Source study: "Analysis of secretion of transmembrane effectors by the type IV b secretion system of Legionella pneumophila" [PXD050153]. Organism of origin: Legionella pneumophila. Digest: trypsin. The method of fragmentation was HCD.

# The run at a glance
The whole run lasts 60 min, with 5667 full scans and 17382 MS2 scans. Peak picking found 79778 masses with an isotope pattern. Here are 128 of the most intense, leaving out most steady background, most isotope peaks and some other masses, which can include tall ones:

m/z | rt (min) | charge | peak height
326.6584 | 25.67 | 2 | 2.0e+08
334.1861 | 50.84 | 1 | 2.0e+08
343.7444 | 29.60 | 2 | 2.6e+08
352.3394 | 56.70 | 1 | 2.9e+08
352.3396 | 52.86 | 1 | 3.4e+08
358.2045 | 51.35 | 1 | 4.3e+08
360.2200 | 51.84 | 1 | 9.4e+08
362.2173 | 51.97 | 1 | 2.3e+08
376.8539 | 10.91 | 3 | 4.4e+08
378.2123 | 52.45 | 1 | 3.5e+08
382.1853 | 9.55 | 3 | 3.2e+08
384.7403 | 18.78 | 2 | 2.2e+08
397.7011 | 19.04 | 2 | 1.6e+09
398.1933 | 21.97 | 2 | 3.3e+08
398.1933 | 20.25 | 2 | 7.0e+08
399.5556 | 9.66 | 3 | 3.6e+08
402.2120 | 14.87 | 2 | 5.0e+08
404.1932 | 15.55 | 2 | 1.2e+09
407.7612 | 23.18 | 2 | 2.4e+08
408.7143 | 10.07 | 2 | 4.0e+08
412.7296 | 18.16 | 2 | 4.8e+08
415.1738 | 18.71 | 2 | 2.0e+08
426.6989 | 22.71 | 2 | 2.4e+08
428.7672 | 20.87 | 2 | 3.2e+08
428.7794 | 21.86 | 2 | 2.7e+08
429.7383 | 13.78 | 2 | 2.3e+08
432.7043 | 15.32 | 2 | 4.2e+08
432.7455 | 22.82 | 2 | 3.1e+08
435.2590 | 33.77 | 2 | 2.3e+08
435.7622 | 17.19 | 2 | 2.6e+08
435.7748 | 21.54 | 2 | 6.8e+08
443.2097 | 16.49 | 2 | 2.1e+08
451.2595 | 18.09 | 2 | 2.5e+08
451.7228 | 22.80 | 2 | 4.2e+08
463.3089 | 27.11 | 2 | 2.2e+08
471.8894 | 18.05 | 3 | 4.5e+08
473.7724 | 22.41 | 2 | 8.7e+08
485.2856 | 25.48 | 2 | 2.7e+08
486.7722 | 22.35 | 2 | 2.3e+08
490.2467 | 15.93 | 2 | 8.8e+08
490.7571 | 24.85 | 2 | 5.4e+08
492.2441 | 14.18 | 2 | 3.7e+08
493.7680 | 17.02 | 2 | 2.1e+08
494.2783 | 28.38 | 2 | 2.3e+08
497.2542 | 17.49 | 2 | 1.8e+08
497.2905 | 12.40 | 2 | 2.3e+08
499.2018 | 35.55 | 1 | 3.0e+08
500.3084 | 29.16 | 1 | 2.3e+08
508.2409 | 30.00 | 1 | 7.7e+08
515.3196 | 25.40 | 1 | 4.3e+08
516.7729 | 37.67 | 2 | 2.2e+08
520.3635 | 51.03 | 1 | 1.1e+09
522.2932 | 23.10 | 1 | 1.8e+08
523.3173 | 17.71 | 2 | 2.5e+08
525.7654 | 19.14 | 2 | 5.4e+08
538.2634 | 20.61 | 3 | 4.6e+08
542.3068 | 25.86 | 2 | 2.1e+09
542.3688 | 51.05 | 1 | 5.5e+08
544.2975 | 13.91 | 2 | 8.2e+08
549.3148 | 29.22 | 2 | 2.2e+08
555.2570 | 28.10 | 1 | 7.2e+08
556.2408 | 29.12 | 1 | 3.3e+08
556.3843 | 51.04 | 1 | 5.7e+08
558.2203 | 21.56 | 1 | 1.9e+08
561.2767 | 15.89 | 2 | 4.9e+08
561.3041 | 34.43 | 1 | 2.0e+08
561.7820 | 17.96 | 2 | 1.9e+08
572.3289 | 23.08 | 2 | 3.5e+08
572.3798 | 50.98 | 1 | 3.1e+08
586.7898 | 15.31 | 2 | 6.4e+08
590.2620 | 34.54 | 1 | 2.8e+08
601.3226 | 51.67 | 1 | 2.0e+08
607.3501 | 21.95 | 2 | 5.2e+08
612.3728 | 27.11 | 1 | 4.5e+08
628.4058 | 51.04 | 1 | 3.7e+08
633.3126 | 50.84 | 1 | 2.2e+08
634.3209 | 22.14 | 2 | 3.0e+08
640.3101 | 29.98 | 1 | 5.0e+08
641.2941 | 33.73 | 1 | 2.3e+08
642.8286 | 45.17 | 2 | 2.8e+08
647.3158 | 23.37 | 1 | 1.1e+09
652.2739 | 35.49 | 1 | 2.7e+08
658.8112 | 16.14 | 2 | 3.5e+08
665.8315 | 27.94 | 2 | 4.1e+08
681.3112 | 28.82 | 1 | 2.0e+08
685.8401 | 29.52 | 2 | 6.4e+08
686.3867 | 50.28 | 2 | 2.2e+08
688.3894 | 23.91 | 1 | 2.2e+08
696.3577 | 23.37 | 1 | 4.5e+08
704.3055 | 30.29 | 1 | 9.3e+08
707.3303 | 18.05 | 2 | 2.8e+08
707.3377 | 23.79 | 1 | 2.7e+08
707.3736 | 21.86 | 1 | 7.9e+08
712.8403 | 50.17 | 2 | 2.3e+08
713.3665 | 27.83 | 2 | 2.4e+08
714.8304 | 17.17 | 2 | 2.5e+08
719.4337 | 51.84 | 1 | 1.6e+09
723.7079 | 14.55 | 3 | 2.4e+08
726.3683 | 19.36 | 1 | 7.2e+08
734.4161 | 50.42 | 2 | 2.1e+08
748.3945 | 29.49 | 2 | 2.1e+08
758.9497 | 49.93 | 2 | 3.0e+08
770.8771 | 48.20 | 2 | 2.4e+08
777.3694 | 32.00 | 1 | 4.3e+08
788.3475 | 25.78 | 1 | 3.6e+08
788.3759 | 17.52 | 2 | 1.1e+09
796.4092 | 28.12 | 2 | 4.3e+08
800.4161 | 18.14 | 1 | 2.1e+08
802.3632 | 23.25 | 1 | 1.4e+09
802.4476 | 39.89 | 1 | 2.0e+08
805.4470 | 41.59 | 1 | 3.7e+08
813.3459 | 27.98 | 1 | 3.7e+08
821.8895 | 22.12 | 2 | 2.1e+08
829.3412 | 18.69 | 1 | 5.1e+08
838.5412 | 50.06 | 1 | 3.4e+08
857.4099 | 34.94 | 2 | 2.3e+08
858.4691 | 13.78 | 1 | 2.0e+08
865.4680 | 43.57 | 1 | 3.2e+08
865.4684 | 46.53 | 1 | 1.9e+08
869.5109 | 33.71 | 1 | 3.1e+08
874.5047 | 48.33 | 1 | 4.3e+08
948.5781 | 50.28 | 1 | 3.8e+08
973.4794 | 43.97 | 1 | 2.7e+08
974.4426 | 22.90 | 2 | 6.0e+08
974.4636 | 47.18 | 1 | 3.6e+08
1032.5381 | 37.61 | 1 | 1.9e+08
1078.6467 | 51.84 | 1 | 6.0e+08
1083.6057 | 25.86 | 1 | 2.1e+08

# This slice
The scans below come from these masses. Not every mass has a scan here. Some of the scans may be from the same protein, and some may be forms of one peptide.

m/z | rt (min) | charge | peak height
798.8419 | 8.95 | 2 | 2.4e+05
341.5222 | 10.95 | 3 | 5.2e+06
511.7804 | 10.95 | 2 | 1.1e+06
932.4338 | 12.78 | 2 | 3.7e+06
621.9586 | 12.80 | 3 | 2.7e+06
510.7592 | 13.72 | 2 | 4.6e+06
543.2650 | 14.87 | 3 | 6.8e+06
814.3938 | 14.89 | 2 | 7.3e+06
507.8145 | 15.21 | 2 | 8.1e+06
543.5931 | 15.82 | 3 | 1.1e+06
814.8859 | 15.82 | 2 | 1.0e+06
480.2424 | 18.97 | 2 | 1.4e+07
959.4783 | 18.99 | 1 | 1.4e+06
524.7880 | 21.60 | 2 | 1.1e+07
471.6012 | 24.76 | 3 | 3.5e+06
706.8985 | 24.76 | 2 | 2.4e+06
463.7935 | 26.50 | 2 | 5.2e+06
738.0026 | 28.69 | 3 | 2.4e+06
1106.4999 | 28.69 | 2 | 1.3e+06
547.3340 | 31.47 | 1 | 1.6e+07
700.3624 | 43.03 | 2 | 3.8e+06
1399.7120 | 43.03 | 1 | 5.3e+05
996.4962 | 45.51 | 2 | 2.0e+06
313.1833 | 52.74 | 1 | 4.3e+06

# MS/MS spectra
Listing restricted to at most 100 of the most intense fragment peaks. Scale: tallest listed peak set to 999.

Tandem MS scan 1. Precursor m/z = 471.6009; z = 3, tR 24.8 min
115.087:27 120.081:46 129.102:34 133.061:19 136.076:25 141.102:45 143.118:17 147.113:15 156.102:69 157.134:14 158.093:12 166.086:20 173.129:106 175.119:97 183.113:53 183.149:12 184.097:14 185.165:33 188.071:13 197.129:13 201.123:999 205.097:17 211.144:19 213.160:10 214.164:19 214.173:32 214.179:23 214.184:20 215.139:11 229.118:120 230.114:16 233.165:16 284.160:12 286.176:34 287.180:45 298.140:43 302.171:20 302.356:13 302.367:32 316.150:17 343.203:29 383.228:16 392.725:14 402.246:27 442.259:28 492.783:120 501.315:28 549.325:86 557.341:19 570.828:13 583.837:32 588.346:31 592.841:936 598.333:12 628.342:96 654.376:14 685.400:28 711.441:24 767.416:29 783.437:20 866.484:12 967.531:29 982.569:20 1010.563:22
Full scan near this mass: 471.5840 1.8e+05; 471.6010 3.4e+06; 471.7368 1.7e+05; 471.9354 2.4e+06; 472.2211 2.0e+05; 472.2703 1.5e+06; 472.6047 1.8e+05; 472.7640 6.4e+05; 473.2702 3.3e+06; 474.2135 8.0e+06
Fragment assignments:
mz,ion
175.119,y1+ +R
402.246,y3+ +QV
628.342,y5+ +PE
392.725,y6++ +R
442.259,y7++ +V
492.783,y8++ +T
549.325,y9++ +L
592.841,y10++ +S
229.118,b2+ +DI
316.150,b3+ +S
158.093,y1-NH3+
767.416,y6-NH3+
866.484,y7-NH3+
967.531,y8-NH3+
583.837,y10-H2O++
298.140,b3-H2O+
201.123,a2+
197.129,int. LT-H2O
215.139,int. LT
284.160,int. SLT-H2O
302.171,int. SLT
Proposed peptide: DISLTVRPEQVR
Chance of being right: 0.99

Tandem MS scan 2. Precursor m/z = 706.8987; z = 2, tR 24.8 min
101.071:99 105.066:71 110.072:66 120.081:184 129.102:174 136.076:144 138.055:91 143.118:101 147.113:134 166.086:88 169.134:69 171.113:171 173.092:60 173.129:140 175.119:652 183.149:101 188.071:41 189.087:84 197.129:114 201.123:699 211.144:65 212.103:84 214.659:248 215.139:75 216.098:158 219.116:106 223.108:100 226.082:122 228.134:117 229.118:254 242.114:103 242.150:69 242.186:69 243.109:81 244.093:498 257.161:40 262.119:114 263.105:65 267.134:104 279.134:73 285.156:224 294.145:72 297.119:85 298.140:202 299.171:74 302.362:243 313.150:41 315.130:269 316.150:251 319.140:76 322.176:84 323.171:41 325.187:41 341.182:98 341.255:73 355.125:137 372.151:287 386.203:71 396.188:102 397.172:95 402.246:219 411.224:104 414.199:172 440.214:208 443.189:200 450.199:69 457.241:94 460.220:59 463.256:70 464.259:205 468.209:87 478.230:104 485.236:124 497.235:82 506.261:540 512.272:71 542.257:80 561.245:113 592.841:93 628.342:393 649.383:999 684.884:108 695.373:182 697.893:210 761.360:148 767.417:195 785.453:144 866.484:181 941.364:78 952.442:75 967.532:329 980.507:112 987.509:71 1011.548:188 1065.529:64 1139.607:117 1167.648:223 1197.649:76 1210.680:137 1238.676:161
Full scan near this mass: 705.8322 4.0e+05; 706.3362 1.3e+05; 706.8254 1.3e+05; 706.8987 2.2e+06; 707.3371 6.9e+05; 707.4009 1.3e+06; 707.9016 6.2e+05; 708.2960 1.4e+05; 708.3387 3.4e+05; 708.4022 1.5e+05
The same neutral mass as scan 1, at another charge and at about the same time. Recurring here: that scan's b2+, b3+, y1+, y3+, y5+ and y10++.
Fragment assignments:
mz,ion
175.119,y1+ +R
402.246,y3+ +QV
628.342,y5+ +PE
592.841,y10++
649.383,y11++ +I
229.118,b2+ +DI
316.150,b3+ +S
785.453,b7+
1011.548,b9+ +PE
1139.607,b10+ +Q
1238.676,b11+ +V
257.161,y2-NH3+
767.417,y6-NH3+
866.484,y7-NH3+
967.532,y8-NH3+
1167.648,y10-NH3+
298.140,b3-H2O+
411.224,b4-H2O+
512.272,b5-H2O+
201.123,a2+
1210.680,a11+
697.893,precursor-H2O++
101.071,Q immonium
Proposed peptide: DISLTVRPEQVR
Chance of being right: 0.99

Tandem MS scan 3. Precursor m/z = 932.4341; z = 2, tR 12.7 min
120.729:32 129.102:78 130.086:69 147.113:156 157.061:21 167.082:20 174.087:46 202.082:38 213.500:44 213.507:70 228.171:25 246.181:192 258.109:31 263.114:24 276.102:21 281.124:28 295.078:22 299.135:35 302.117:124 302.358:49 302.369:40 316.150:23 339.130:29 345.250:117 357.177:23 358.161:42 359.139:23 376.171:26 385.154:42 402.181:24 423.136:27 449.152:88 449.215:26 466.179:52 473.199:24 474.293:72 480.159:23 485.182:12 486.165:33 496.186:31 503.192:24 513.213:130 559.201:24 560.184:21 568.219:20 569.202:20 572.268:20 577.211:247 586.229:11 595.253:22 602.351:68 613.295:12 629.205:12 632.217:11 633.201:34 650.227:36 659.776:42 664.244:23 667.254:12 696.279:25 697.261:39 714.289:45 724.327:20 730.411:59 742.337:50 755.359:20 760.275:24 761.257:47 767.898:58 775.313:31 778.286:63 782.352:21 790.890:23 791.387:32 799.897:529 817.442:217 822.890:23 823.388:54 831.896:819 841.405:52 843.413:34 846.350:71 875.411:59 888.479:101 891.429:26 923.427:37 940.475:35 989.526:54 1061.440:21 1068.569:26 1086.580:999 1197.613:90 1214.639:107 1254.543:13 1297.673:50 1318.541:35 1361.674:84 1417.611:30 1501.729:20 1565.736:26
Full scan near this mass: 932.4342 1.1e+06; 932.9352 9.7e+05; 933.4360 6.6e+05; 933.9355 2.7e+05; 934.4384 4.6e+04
Fragment assignments:
mz,ion
147.113,y1+ +K
246.181,y2+ +V
345.250,y3+ +V
474.293,y4+ +E
602.351,y5+ +Q
730.411,y6+ +Q
817.442,y7+ +S
888.479,y8+ +A
989.526,y9+ +T
1086.580,y10+ +P
1214.639,y11+ +Q
1361.674,y12+ +M(ox)
1565.736,y14+ +GM(ox)
831.896,y15++ +P
875.411,y16++ +S
202.082,b2+ +NS
299.135,b3+ +P
503.192,b5+ +GM(ox)
650.227,b6+ +M(ox)
778.286,b7+ +Q
129.102,y1-H2O+
130.086,y1-NH3+
228.171,y2-H2O+
1068.569,y10-H2O+
1197.613,y11-NH3+
1297.673,y12-CH4SO+
1501.729,y14-CH4SO+
799.897,y15-CH4SO++
822.890,y15-H2O++
823.388,y15-NH3++
843.413,y16-CH4SO++
281.124,b3-H2O+
339.130,b4-NH3+
485.182,b5-H2O+
486.165,b5-NH3+
586.229,b6-CH4SO+
632.217,b6-H2O+
633.201,b6-NH3+
714.289,b7-CH4SO+
760.275,b7-H2O+
761.257,b7-NH3+
174.087,a2+
923.427,precursor-H2O++
258.109,int. QE
276.102,int. M(ox)Q
295.078,int. M(ox)M(ox)
302.117,int. PGM(ox)
357.177,int. QEV
423.136,int. M(ox)M(ox)Q
449.152,int. PGM(ox)M(ox)
473.199,int. SQQE
480.159,int. GM(ox)M(ox)Q
577.211,int. PGM(ox)M(ox)Q
613.295,int. PTASQQ
Proposed peptide: NSPGM(ox)M(ox)QPTASQQEVVK
Chance of being right: 0.99

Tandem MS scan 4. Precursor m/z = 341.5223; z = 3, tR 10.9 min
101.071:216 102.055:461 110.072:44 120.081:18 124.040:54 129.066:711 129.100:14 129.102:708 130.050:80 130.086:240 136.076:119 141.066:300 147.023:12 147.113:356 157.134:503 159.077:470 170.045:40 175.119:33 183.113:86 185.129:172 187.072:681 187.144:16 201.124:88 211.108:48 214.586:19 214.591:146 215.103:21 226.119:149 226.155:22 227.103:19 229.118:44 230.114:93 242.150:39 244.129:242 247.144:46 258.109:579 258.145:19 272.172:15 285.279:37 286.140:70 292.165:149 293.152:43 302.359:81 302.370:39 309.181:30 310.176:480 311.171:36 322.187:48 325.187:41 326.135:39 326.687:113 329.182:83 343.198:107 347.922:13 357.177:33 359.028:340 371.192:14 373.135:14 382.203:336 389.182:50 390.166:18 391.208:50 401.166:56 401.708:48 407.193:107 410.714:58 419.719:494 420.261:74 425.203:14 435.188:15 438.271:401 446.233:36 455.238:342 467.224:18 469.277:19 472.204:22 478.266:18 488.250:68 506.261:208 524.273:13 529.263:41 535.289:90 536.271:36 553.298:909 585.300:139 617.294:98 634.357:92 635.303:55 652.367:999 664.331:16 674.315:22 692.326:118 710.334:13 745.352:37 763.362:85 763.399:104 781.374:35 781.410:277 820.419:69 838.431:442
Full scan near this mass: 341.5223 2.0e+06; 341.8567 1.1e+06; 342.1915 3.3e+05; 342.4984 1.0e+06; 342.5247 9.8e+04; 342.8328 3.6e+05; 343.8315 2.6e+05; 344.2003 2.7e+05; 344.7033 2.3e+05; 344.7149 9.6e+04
Fragment assignments:
mz,ion
147.113,y1+ +K
310.176,y2+ +Y
438.271,y3+ +K
553.298,y4+ +D
652.367,y5+ +V
326.687,y5++
781.410,y6+ +E
391.208,y6++
838.431,y7+ +G
419.719,y7++
455.238,y8++ +A
185.129,b2+ +IA
242.150,b3+ +G
371.192,b4+ +E
129.102,y1-H2O+
130.086,y1-NH3+
292.165,y2-H2O+
293.152,y2-NH3+
420.261,y3-H2O+
535.289,y4-H2O+
536.271,y4-NH3+
634.357,y5-H2O+
763.399,y6-H2O+
382.203,y6-H2O++
820.419,y7-H2O+
410.714,y7-H2O++
446.233,y8-H2O++
157.134,a2+
343.198,a4+
101.071,int. AG-CO
129.066,int. AG
159.077,int. GE-CO
187.072,int. GE
201.124,int. EV-CO
211.108,int. EV-H2O
215.103,int. VD
229.118,int. EV
244.129,int. DK
258.109,int. AGE
286.140,int. GEV
357.177,int. AGEV
401.166,int. GEVD
407.193,int. DKY
506.261,int. VDKY
102.055,E immonium
136.076,Y immonium
Proposed peptide: IAGEVDKYK
Chance of being right: 0.99

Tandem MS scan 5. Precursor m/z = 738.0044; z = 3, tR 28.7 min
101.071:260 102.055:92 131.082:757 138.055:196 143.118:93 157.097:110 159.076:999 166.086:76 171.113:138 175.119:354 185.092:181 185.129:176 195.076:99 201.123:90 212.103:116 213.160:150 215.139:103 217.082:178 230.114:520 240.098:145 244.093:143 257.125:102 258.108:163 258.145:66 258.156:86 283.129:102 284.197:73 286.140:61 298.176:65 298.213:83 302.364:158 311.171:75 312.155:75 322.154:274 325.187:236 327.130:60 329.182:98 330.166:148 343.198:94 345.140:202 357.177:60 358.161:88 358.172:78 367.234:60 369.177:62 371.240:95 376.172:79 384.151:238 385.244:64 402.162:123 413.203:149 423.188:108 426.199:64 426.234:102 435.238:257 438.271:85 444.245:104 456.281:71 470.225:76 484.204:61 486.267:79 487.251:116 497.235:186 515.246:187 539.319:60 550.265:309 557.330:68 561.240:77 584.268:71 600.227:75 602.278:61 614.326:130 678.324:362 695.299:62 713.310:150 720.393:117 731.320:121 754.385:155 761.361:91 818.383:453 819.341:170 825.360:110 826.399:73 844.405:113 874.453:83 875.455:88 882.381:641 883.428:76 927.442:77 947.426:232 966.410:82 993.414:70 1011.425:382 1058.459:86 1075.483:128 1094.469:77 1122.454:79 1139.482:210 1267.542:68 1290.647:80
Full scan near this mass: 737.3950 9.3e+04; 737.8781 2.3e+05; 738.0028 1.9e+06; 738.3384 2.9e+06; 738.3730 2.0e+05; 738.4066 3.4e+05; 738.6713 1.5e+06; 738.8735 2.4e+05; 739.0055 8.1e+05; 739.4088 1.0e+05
Fragment assignments:
mz,ion
175.119,y1+ +R
322.154,y2+ +M(ox)
435.238,y3+ +I
550.265,y4+ +D
678.324,y5+ +Q
825.360,y6+ +M(ox)
882.381,y7+ +G
1011.425,y8+ +E
1139.482,y9+ +Q
1267.542,y10+ +Q
159.076,b2+ +SA
230.114,b3+ +A
345.140,b4+ +D
402.162,b5+ +G
515.246,b6+ +L
602.278,b7+ +S
731.320,b8+ +E
844.405,b9+ +L
258.156,y2-CH4SO+
371.240,y3-CH4SO+
486.267,y4-CH4SO+
614.326,y5-CH4SO+
761.361,y6-CH4SO+
818.383,y7-CH4SO+
947.426,y8-CH4SO+
993.414,y8-H2O+
1075.483,y9-CH4SO+
1122.454,y9-NH3+
561.240,y9-H2O++
212.103,b3-H2O+
327.130,b4-H2O+
384.151,b5-H2O+
497.235,b6-H2O+
584.268,b7-H2O+
713.310,b8-H2O+
826.399,b9-H2O+
927.442,b10-H2O+
131.082,a2+
487.251,a6+
143.118,int. GL-CO
171.113,int. GL
201.123,int. LS
215.139,int. LT
217.082,int. SE
240.098,int. QE-H2O
244.093,int. QD
257.125,int. QQ
258.108,int. QE
258.145,int. GLS
286.140,int. DGL
312.155,int. LSE-H2O
325.187,int. LTQ-H2O
330.166,int. LSE
343.198,int. LTQ
357.177,int. QDI
358.172,int. TQQ
101.071,Q immonium
102.055,E immonium
Proposed peptide: SAADGLSELTQQEGM(ox)QDIM(ox)R
Chance of being right: 0.99

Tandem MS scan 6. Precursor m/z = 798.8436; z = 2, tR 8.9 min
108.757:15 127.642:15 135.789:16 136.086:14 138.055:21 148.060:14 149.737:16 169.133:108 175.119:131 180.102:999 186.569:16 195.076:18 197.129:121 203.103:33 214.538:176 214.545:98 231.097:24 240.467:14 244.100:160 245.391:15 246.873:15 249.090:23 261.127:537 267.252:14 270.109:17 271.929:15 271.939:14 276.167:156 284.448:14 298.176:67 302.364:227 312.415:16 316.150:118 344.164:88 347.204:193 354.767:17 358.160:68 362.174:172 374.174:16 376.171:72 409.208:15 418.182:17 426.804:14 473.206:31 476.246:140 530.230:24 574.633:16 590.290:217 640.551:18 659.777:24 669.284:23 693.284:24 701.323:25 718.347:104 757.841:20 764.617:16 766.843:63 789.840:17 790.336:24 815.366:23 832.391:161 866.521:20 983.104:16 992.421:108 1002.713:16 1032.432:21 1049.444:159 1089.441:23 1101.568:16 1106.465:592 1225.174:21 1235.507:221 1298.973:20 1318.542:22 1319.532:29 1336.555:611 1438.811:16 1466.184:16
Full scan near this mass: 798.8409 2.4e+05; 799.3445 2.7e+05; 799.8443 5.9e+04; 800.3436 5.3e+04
Fragment assignments:
mz,ion
175.119,y1+ +R
276.167,y2+ +T
347.204,y3+ +A
476.246,y4+ +E
590.290,y5+ +N
718.347,y6+ +Q
832.391,y7+ +N
992.421,y8+ +C(cam)
1049.444,y9+ +G
1106.465,y10+ +G
1235.507,y11+ +E
1336.555,y12+ +T
261.127,b2+ +LM(ox)
362.174,b3+ +T
701.323,y6-NH3+
815.366,y7-NH3+
1089.441,y10-NH3+
1318.542,y12-H2O+
1319.532,y12-NH3+
659.777,y12-H2O++
197.129,b2-CH4SO+
298.176,b3-CH4SO+
344.164,b3-H2O+
473.206,b4-H2O+
530.230,b5-H2O+
766.843,precursor-CH4SO++
789.840,precursor-H2O++
203.103,int. TE-CO
231.097,int. TE
249.090,int. M(ox)T
790.336,precursor-H2O++ isotope
Proposed peptide: LM(ox)TEGGC(cam)NQNEATR
Chance of being right: 0.99

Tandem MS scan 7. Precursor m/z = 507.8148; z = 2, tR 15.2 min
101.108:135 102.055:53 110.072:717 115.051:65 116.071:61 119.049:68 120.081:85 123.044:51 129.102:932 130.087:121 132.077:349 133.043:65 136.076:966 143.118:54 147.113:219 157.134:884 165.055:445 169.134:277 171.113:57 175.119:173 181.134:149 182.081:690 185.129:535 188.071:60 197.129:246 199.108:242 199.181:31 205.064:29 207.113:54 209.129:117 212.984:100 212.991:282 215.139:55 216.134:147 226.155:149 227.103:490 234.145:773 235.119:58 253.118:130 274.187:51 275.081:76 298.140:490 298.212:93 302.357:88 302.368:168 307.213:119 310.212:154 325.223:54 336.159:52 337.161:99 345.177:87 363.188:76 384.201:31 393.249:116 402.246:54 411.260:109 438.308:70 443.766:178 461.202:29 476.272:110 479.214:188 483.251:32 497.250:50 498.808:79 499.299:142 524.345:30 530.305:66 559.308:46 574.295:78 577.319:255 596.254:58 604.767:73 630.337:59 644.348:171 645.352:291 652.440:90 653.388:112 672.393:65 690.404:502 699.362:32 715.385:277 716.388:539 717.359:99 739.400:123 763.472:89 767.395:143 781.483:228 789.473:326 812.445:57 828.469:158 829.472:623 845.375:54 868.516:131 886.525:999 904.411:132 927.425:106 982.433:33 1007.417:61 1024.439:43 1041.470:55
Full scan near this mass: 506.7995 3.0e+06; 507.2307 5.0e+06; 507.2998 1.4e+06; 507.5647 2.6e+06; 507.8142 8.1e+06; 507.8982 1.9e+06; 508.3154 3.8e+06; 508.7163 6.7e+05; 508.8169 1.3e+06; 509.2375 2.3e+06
Fragment assignments:
mz,ion
147.113,y1+ +K
234.145,y2+ +S
363.188,y3+ +E
476.272,y4+ +I
577.319,y5+ +T
690.404,y6+ +L
789.473,y7+ +V
886.525,y8+ +P
443.766,y8++
226.155,b2+ +KP
325.223,b3+ +V
438.308,b4+ +L
652.440,b6+ +TI
781.483,b7+ +E
868.516,b8+ +S
129.102,y1-H2O+
130.087,y1-NH3+
216.134,y2-H2O+
345.177,y3-H2O+
559.308,y5-H2O+
672.393,y6-H2O+
209.129,b2-NH3+
307.213,b3-H2O+
763.472,b7-H2O+
101.108,a1+
498.808,precursor-H2O++
499.299,precursor-NH3++
310.212,int. PVL
411.260,int. PVLT
524.345,int. PVLTI
653.388,int. PVLTIE
102.055,E immonium
Proposed peptide: KPVLTIESK
Chance of being right: 0.99
Likely co-fragmented peptide: AILANQQVR, 2+, precursor 506.80. Ions: y1+ 175.119, b2+ 185.129, y2+ 274.187, b3+ 298.212, y3+ 402.246, y4+ 530.305, y5+ 644.348, y6+ 715.385, y7+ 828.469

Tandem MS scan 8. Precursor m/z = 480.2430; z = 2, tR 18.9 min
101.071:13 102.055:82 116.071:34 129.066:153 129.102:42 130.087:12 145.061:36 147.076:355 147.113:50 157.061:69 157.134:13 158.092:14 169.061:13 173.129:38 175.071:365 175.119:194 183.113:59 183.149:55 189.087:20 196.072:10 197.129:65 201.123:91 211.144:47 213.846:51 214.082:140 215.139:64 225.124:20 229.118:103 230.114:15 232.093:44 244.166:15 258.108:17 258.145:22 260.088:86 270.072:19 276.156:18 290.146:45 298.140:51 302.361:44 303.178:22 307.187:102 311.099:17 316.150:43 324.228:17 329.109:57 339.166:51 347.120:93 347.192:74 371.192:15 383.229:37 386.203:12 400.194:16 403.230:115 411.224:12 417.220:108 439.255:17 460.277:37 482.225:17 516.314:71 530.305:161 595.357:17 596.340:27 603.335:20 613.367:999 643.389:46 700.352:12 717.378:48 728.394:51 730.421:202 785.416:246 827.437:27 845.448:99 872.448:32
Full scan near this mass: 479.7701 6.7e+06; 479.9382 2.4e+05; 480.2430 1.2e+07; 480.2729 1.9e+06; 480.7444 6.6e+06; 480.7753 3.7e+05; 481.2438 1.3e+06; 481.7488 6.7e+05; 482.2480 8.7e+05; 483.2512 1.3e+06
Fragment assignments:
mz,ion
175.119,y1+ +R
290.146,y2+ +D
403.230,y3+ +L
516.314,y4+ +L
613.367,y5+ +P
307.187,y5++
728.394,y6+ +D
785.416,y7+ +G
872.448,y8+ +S
175.071,b2+ +SS
232.093,b3+ +G
347.120,b4+ +D
158.092,y1-NH3+
386.203,y3-NH3+
595.357,y5-H2O+
596.340,y5-NH3+
157.061,b2-H2O+
214.082,b3-H2O+
329.109,b4-H2O+
147.076,a2+
145.061,int. SG
183.149,int. PL-CO
201.123,int. LD-CO
211.144,int. PL
229.118,int. LD
260.088,int. SGD
324.228,int. PLL
439.255,int. DPLL
Proposed peptide: SSGDPLLDR
Chance of being right: 0.99

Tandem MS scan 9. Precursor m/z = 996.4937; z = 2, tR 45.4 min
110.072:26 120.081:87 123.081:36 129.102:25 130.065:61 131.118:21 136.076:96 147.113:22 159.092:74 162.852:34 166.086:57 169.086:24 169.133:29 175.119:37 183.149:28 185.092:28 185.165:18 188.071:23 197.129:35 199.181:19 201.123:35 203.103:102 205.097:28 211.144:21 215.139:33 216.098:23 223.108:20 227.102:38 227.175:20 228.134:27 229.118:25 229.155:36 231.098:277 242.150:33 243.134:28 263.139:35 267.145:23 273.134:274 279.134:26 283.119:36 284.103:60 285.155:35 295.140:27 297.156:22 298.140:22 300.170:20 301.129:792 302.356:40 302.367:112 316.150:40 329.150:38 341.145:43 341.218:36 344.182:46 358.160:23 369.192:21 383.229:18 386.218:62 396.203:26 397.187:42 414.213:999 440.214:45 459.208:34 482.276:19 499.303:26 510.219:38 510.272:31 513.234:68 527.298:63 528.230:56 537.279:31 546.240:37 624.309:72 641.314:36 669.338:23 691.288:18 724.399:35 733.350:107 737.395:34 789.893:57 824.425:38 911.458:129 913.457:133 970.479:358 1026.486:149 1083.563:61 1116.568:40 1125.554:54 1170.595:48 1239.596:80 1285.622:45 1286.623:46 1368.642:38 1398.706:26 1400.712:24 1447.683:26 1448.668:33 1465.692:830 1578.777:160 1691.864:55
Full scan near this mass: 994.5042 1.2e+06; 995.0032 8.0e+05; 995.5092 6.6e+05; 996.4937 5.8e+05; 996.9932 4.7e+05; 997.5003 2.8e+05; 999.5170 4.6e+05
Fragment assignments:
mz,ion
175.119,y1+ +R
537.279,y4+ +SQF
624.309,y5+ +S
737.395,y6+ +L
824.425,y7+ +S
911.458,y8+ +S
1026.486,y9+ +D
1125.554,y10+ +V
1239.596,y11+ +N
1368.642,y12+ +E
1465.692,y13+ +P
733.350,y13++
1578.777,y14+ +L
789.893,y14++
1691.864,y15+ +I
301.129,b2+ +NW
414.213,b3+ +I
527.298,b4+ +L
1447.683,y13-H2O+
1448.668,y13-NH3+
283.119,b2-H2O+
284.103,b2-NH3+
396.203,b3-H2O+
397.187,b3-NH3+
510.272,b4-NH3+
273.134,a2+
386.218,a3+
499.303,a4+
183.149,int. LP-CO
199.181,int. IL-CO
201.123,int. SL
211.144,int. LP
216.098,int. SQ
227.102,int. PE
227.175,int. IL
300.170,int. WI
341.145,int. PEN
440.214,int. PENV
120.081,F immonium
159.092,W immonium
Proposed peptide: NWILPENVDSSLSSQFR
Chance of being right: 0.99

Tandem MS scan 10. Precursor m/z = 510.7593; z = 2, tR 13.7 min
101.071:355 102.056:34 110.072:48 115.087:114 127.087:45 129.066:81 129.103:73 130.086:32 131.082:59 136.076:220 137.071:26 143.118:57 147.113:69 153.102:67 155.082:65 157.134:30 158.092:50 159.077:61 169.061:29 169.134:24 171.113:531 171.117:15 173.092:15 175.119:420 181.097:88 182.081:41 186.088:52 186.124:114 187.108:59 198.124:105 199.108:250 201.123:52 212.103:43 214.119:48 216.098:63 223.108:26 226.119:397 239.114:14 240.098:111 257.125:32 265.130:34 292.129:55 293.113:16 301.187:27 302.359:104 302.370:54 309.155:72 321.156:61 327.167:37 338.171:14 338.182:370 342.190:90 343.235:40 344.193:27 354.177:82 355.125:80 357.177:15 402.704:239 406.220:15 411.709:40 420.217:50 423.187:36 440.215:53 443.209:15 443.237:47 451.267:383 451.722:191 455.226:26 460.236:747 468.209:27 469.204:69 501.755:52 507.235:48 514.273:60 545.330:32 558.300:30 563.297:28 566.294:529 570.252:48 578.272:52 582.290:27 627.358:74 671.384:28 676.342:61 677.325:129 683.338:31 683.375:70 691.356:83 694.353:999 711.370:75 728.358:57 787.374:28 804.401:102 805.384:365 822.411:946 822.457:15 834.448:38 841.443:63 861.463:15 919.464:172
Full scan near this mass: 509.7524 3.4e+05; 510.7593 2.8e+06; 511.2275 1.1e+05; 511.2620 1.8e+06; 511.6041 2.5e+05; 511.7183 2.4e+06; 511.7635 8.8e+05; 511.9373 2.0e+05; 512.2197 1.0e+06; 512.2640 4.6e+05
Fragment assignments:
mz,ion
175.119,y1+ +R
338.182,y2+ +Y
451.267,y3+ +I
566.294,y4+ +D
694.353,y5+ +Q
822.411,y6+ +Q
411.709,y6++
919.464,y7+ +P
460.236,y7++
199.108,b2+ +TP
327.167,b3+ +Q
455.226,b4+ +Q
570.252,b5+ +D
683.338,b6+ +I
158.092,y1-NH3+
321.156,y2-NH3+
676.342,y5-H2O+
677.325,y5-NH3+
804.401,y6-H2O+
805.384,y6-NH3+
402.704,y6-H2O++
451.722,y7-NH3++
181.097,b2-H2O+
309.155,b3-H2O+
171.113,a2+
501.755,precursor-H2O++
198.124,int. PQ-CO
226.119,int. PQ
257.125,int. QQ
354.177,int. PQQ
357.177,int. QDI
469.204,int. PQQD
582.290,int. PQQDI
101.071,Q immonium
136.076,Y immonium
Proposed peptide: TPQQDIYR
Chance of being right: 0.99

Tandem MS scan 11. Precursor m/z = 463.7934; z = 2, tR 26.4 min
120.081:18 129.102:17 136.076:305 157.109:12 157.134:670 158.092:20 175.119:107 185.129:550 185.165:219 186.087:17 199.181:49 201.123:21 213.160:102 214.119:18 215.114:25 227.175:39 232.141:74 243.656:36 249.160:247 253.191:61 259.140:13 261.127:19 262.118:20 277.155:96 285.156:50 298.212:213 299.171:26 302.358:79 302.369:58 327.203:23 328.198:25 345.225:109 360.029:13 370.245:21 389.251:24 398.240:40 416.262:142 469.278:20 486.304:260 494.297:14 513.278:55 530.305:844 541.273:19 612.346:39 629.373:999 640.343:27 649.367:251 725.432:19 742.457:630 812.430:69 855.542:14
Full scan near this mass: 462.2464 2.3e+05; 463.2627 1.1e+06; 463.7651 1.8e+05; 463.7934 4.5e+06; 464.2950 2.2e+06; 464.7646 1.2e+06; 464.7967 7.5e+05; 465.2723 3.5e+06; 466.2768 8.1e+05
Fragment assignments:
mz,ion
175.119,y1+ +R
232.141,y2+ +G
345.225,y3+ +I
416.262,y4+ +A
530.305,y5+ +N
629.373,y6+ +V
742.457,y7+ +I
855.542,y8+ +L
185.129,b2+ +AL
298.212,b3+ +I
157.109,y1-H2O+
158.092,y1-NH3+
215.114,y2-NH3+
328.198,y3-NH3+
513.278,y5-NH3+
612.346,y6-NH3+
725.432,y7-NH3+
494.297,b5-NH3+
157.134,a2+
185.165,int. IV-CO
186.087,int. NA
199.181,int. LI-CO
213.160,int. IV
214.119,int. VN
227.175,int. LI
285.156,int. VNA
299.171,int. NAI
327.203,int. IVN
398.240,int. IVNA
Proposed peptide: ALIVNAIGR
Chance of being right: 0.99

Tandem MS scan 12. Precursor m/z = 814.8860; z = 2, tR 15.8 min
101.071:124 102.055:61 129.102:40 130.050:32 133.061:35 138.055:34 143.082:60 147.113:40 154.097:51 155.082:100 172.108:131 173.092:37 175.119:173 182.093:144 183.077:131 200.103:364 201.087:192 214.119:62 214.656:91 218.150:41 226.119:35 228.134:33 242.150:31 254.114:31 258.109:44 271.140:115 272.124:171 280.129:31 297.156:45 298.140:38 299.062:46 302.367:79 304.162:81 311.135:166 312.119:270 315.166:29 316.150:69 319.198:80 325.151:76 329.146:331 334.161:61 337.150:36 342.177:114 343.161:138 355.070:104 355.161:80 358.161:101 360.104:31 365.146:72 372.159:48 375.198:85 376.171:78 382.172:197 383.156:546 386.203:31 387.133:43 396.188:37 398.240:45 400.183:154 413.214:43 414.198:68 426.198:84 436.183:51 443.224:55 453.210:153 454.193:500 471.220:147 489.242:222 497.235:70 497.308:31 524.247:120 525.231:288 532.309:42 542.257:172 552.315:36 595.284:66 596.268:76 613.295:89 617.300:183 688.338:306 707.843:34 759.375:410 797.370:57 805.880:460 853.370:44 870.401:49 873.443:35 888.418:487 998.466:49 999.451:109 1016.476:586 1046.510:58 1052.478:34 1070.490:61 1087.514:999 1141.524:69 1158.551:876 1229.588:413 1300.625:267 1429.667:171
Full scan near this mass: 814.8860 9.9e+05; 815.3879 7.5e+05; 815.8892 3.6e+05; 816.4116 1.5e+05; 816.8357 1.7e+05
Fragment assignments:
mz,ion
175.119,y1+ +R
304.162,y2+ +E
375.198,y3+ +A
489.242,y4+ +N
617.300,y5+ +Q
688.338,y6+ +A
759.375,y7+ +A
888.418,y8+ +Q(deam)
1016.476,y9+ +Q
1087.514,y10+ +A
1158.551,y11+ +A
1229.588,y12+ +A
1300.625,y13+ +A
1429.667,y14+ +E
200.103,b2+ +QA
329.146,b3+ +E
400.183,b4+ +A
471.220,b5+ +A
542.257,b6+ +A
613.295,b7+ +A
870.401,b9+ +QQ(deam)
998.466,y9-H2O+
999.451,y9-NH3+
1070.490,y10-NH3+
1141.524,y11-NH3+
182.093,b2-H2O+
183.077,b2-NH3+
311.135,b3-H2O+
312.119,b3-NH3+
382.172,b4-H2O+
383.156,b4-NH3+
453.210,b5-H2O+
454.193,b5-NH3+
524.247,b6-H2O+
525.231,b6-NH3+
595.284,b7-H2O+
596.268,b7-NH3+
853.370,b9-NH3+
101.071,a1+
172.108,a2+
443.224,a5+
805.880,precursor-H2O++
143.082,int. AA
173.092,int. AE-CO
201.087,int. AE
214.119,int. AAA
254.114,int. AEA-H2O
258.109,int. QQ(deam)
271.140,int. AAQ
272.124,int. AEA
342.177,int. AAAQ
343.161,int. AEAA
102.055,E immonium
Proposed peptide: QAEAAAAQQ(deam)AAQNAER
Chance of being right: 0.99

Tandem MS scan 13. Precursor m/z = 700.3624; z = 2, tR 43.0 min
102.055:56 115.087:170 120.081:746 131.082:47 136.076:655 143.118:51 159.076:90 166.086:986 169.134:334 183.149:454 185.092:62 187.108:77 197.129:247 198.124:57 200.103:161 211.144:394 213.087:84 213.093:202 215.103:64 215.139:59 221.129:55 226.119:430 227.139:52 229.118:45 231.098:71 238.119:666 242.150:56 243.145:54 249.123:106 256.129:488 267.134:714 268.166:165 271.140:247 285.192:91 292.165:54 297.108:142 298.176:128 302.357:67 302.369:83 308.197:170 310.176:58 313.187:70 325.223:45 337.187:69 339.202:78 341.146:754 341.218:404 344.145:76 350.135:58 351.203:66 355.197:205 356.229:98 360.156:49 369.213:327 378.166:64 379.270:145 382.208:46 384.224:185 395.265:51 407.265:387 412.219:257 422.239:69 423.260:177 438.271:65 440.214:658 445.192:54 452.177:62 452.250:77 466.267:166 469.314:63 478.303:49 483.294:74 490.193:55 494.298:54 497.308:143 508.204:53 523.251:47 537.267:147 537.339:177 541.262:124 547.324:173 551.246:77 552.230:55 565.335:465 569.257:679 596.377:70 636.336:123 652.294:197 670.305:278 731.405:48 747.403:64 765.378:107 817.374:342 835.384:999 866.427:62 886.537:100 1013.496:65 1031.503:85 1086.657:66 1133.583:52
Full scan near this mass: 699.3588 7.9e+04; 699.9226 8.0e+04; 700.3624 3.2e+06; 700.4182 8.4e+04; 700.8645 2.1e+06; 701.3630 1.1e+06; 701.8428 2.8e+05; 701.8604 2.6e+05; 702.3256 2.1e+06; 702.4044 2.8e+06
Fragment assignments:
mz,ion
166.086,y1+ +F
267.134,y2+ +T
835.384,y7+
1031.503,y9+ +PV
159.076,b2+ +AS
256.129,b3+ +P
369.213,b4+ +L
466.267,b5+ +P
565.335,b6+ +V
1133.583,b11+
249.123,y2-H2O+
378.166,y3-H2O+
817.374,y7-H2O+
1013.496,y9-H2O+
238.119,b3-H2O+
351.203,b4-H2O+
547.324,b6-H2O+
131.082,a2+
341.218,a4+
438.271,a5+
537.339,a6+
298.176,int. SPL
308.197,int. PLP
341.146,int. PQD
344.145,int. DVE
407.265,int. PLPV
422.239,int. PVPQ
440.214,int. VPQD
445.192,int. DVET
537.267,int. PVPQD
569.257,int. PQDVE
636.336,int. PVPQDV
670.305,int. PQDVET
102.055,E immonium
120.081,F immonium
Proposed peptide: ASPLPVPQDVETF
Chance of being right: 0.99

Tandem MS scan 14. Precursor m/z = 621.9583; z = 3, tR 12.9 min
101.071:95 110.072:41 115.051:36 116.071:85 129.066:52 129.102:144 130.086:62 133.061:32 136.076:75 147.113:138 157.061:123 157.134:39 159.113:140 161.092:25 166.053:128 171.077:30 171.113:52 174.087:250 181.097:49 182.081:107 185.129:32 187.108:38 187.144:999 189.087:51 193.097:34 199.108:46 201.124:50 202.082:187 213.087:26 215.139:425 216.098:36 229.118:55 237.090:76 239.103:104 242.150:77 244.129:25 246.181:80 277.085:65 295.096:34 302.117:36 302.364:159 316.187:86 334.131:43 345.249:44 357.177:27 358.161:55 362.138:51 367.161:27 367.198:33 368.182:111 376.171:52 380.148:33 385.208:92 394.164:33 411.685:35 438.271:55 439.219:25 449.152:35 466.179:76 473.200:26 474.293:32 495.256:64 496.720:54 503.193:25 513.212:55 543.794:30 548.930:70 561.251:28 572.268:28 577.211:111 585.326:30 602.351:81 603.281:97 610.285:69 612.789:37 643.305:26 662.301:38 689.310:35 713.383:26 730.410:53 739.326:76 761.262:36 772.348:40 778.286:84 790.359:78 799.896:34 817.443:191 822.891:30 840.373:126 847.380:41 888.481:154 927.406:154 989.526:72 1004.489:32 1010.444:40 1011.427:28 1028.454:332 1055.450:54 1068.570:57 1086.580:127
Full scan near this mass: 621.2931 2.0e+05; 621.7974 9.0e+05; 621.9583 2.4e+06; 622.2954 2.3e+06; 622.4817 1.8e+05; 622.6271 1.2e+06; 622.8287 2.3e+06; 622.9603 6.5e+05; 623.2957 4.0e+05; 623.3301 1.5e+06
The same neutral mass as scan 3, in a different charge state and at about the same time. The peaks in common include that scan's y3+, y4+, y5+, y6+, y7+, y8+, y9+ and y10+.
Fragment assignments:
mz,ion
147.113,y1+ +K
246.181,y2+ +V
345.249,y3+ +V
474.293,y4+ +E
602.351,y5+ +Q
730.410,y6+ +Q
817.443,y7+ +S
888.481,y8+ +A
989.526,y9+ +T
1086.580,y10+ +P
543.794,y10++
202.082,b2+ +NS
503.193,b5+ +PGM(ox)
778.286,b7+ +M(ox)Q
129.102,y1-H2O+
130.086,y1-NH3+
585.326,y5-NH3+
713.383,y6-NH3+
1068.570,y10-H2O+
822.891,y15-H2O++
761.262,b7-NH3+
174.087,a2+
302.117,int. PGM(ox)
357.177,int. QEV
449.152,int. PGM(ox)M(ox)
473.200,int. SQQE
577.211,int. PGM(ox)M(ox)Q
101.071,Q immonium
Proposed peptide: NSPGM(ox)M(ox)QPTASQQEVVK
Chance of being right: 0.98

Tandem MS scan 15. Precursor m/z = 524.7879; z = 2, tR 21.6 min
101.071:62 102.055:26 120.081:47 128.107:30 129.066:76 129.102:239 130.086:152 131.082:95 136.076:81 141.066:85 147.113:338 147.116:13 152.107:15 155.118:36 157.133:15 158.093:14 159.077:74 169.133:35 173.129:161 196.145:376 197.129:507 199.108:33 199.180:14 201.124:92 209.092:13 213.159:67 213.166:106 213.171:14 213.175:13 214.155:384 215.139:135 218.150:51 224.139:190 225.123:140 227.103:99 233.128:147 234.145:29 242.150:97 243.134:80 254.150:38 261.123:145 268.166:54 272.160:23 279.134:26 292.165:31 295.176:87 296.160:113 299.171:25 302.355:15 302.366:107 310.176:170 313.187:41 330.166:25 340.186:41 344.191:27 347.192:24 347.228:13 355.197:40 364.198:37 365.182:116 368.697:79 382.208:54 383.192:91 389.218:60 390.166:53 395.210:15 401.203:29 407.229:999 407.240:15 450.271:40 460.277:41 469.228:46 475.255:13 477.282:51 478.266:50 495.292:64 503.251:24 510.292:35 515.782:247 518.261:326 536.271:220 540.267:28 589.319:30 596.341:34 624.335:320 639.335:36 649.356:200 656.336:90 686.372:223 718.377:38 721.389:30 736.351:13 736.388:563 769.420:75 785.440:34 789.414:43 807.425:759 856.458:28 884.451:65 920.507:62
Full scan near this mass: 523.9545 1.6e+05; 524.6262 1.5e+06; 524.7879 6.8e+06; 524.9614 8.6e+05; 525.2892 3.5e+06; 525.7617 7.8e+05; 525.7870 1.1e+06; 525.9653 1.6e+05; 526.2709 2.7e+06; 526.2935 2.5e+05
Fragment assignments:
mz,ion
147.113,y1+ +K
310.176,y2+ +Y
407.229,y3+ +P
536.271,y4+ +E
649.356,y5+ +I
736.388,y6+ +S
368.697,y6++
807.425,y7+ +A
920.507,y8+ +L
242.150,b2+ +QL
313.187,b3+ +A
129.102,y1-H2O+
130.086,y1-NH3+
292.165,y2-H2O+
389.218,y3-H2O+
518.261,y4-H2O+
718.377,y6-H2O+
789.414,y7-H2O+
395.210,y7-H2O++
224.139,b2-H2O+
225.123,b2-NH3+
295.176,b3-H2O+
296.160,b3-NH3+
382.208,b4-H2O+
383.192,b4-NH3+
495.292,b5-H2O+
624.335,b6-H2O+
721.389,b7-H2O+
884.451,b8-H2O+
101.071,a1+
214.155,a2+
515.782,precursor-H2O++
131.082,int. AS-CO
141.066,int. AS-H2O
159.077,int. AS
173.129,int. SI-CO
199.108,int. EP-CO
201.124,int. SI
209.092,int. EP-H2O
215.139,int. IE-CO
227.103,int. EP
233.128,int. PY-CO
243.134,int. IE
254.150,int. LAS-H2O
261.123,int. PY
272.160,int. LAS
330.166,int. SIE
340.186,int. IEP
390.166,int. EPY
401.203,int. ASIE
503.251,int. IEPY
102.055,E immonium
136.076,Y immonium
Proposed peptide: QLASIEPYK
Chance of being right: 0.99

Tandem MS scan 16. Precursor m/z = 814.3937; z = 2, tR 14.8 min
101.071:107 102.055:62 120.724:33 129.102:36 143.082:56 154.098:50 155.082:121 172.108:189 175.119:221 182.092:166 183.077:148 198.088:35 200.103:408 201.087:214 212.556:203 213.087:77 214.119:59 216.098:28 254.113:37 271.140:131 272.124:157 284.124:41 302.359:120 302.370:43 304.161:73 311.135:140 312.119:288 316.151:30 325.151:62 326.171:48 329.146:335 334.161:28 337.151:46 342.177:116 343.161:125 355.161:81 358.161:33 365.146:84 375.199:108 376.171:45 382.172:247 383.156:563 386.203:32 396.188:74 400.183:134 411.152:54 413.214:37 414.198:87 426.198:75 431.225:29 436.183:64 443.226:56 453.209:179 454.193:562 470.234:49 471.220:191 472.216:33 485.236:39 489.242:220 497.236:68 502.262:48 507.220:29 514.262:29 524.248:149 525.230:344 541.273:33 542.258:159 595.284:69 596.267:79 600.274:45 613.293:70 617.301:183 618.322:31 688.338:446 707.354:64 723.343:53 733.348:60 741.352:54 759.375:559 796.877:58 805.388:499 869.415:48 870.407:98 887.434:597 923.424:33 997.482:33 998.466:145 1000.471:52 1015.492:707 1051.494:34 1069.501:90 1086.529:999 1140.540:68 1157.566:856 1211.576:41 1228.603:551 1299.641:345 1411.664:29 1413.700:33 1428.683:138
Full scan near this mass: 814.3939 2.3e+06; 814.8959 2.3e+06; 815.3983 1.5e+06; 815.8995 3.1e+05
Relative to scan 12, this peptide measures about 0.98 Da lighter. The peaks in common include scan 12's b7+, y1+, y2+, y3+, y4+, y5+, y6+ and y7+. Shifted by that mass: scan 12's b9+ to 869.415, y8+ to 887.434, y9+ to 1015.492, y10+ to 1086.529, y11+ to 1157.566.
Fragment assignments:
mz,ion
175.119,y1+ +R
304.161,y2+ +E
375.199,y3+ +A
489.242,y4+ +N
617.301,y5+ +Q
688.338,y6+ +A
759.375,y7+ +A
887.434,y8+ +Q
1015.492,y9+ +Q
1086.529,y10+ +A
1157.566,y11+ +A
1228.603,y12+ +A
1299.641,y13+ +A
1428.683,y14+ +E
200.103,b2+ +QA
329.146,b3+ +E
400.183,b4+ +A
471.220,b5+ +A
542.258,b6+ +A
613.293,b7+ +A
741.352,b8+ +Q
869.415,b9+ +Q
472.216,y4-NH3+
600.274,y5-NH3+
870.407,y8-NH3+
997.482,y9-H2O+
998.466,y9-NH3+
1069.501,y10-NH3+
1140.540,y11-NH3+
1211.576,y12-NH3+
1411.664,y14-NH3+
182.092,b2-H2O+
183.077,b2-NH3+
311.135,b3-H2O+
312.119,b3-NH3+
382.172,b4-H2O+
383.156,b4-NH3+
453.209,b5-H2O+
454.193,b5-NH3+
524.248,b6-H2O+
525.230,b6-NH3+
595.284,b7-H2O+
596.267,b7-NH3+
723.343,b8-H2O+
923.424,b10-NH3+
101.071,a1+
172.108,a2+
443.226,a5+
514.262,a6+
805.388,precursor-H2O++
143.082,int. AA
201.087,int. AE
214.119,int. AAA
254.113,int. AEA-H2O
271.140,int. AAQ
272.124,int. AEA
342.177,int. AAAQ
343.161,int. AEAA
102.055,E immonium
Proposed peptide: QAEAAAAQQAAQNAER
Chance of being right: 0.99

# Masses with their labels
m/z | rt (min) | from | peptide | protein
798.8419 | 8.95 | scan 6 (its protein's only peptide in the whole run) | LM(ox)TEGGC(cam)NQNEATR | Lgt1 glycosyltransferase domain-containing protein (A0AAN5PFK8) (rests on one peptide)
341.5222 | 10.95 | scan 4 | IAGEVDKYK | tolA
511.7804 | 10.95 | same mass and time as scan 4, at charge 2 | IAGEVDKYK | tolA
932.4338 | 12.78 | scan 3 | NSPGM(ox)M(ox)QPTASQQEVVK | tolA
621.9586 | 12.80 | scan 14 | NSPGM(ox)M(ox)QPTASQQEVVK | tolA
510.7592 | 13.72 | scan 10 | TPQQDIYR | TolC family protein (A0AAN5T2M9)
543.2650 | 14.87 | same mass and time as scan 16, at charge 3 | QAEAAAAQQAAQNAER | tolA
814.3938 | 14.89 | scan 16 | QAEAAAAQQAAQNAER | tolA
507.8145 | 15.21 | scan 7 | KPVLTIESK | tolA
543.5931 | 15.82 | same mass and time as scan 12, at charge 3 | QAEAAAAQQ(deam)AAQNAER | tolA
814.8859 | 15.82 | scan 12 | QAEAAAAQQ(deam)AAQNAER | tolA
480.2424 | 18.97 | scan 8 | SSGDPLLDR | tolA
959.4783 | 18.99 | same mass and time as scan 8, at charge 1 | SSGDPLLDR | tolA
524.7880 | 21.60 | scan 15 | QLASIEPYK | ftsX
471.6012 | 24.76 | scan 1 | DISLTVRPEQVR | tolA
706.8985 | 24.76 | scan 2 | DISLTVRPEQVR | tolA
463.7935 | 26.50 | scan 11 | ALIVNAIGR | tolA
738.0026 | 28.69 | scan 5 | SAADGLSELTQQEGM(ox)QDIM(ox)R | ftsX
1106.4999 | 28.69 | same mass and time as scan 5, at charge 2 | SAADGLSELTQQEGM(ox)QDIM(ox)R | ftsX
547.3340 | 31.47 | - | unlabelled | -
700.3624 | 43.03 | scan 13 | ASPLPVPQDVETF | tolA
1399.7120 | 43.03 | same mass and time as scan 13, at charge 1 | ASPLPVPQDVETF | tolA
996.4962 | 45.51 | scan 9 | NWILPENVDSSLSSQFR | tolA
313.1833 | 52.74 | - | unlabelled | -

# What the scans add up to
- Scans 1, 2, 3, 4, 7, 8, 9, 11, 12, 13, 14 and 16: 9 peptides of TolA colicin import membrane protein (tolA, Q5ZV68). These scans cover residues 33-58, 216-231, 235-269, 286-294, 303-315 and 320-331 of its 332 residues.
- Scans 5 and 15: 2 peptides of Cell division protein FtsX (ftsX, A0A4Q5N9A1). These scans cover residues 100-119 and 301-309 of its 309 residues.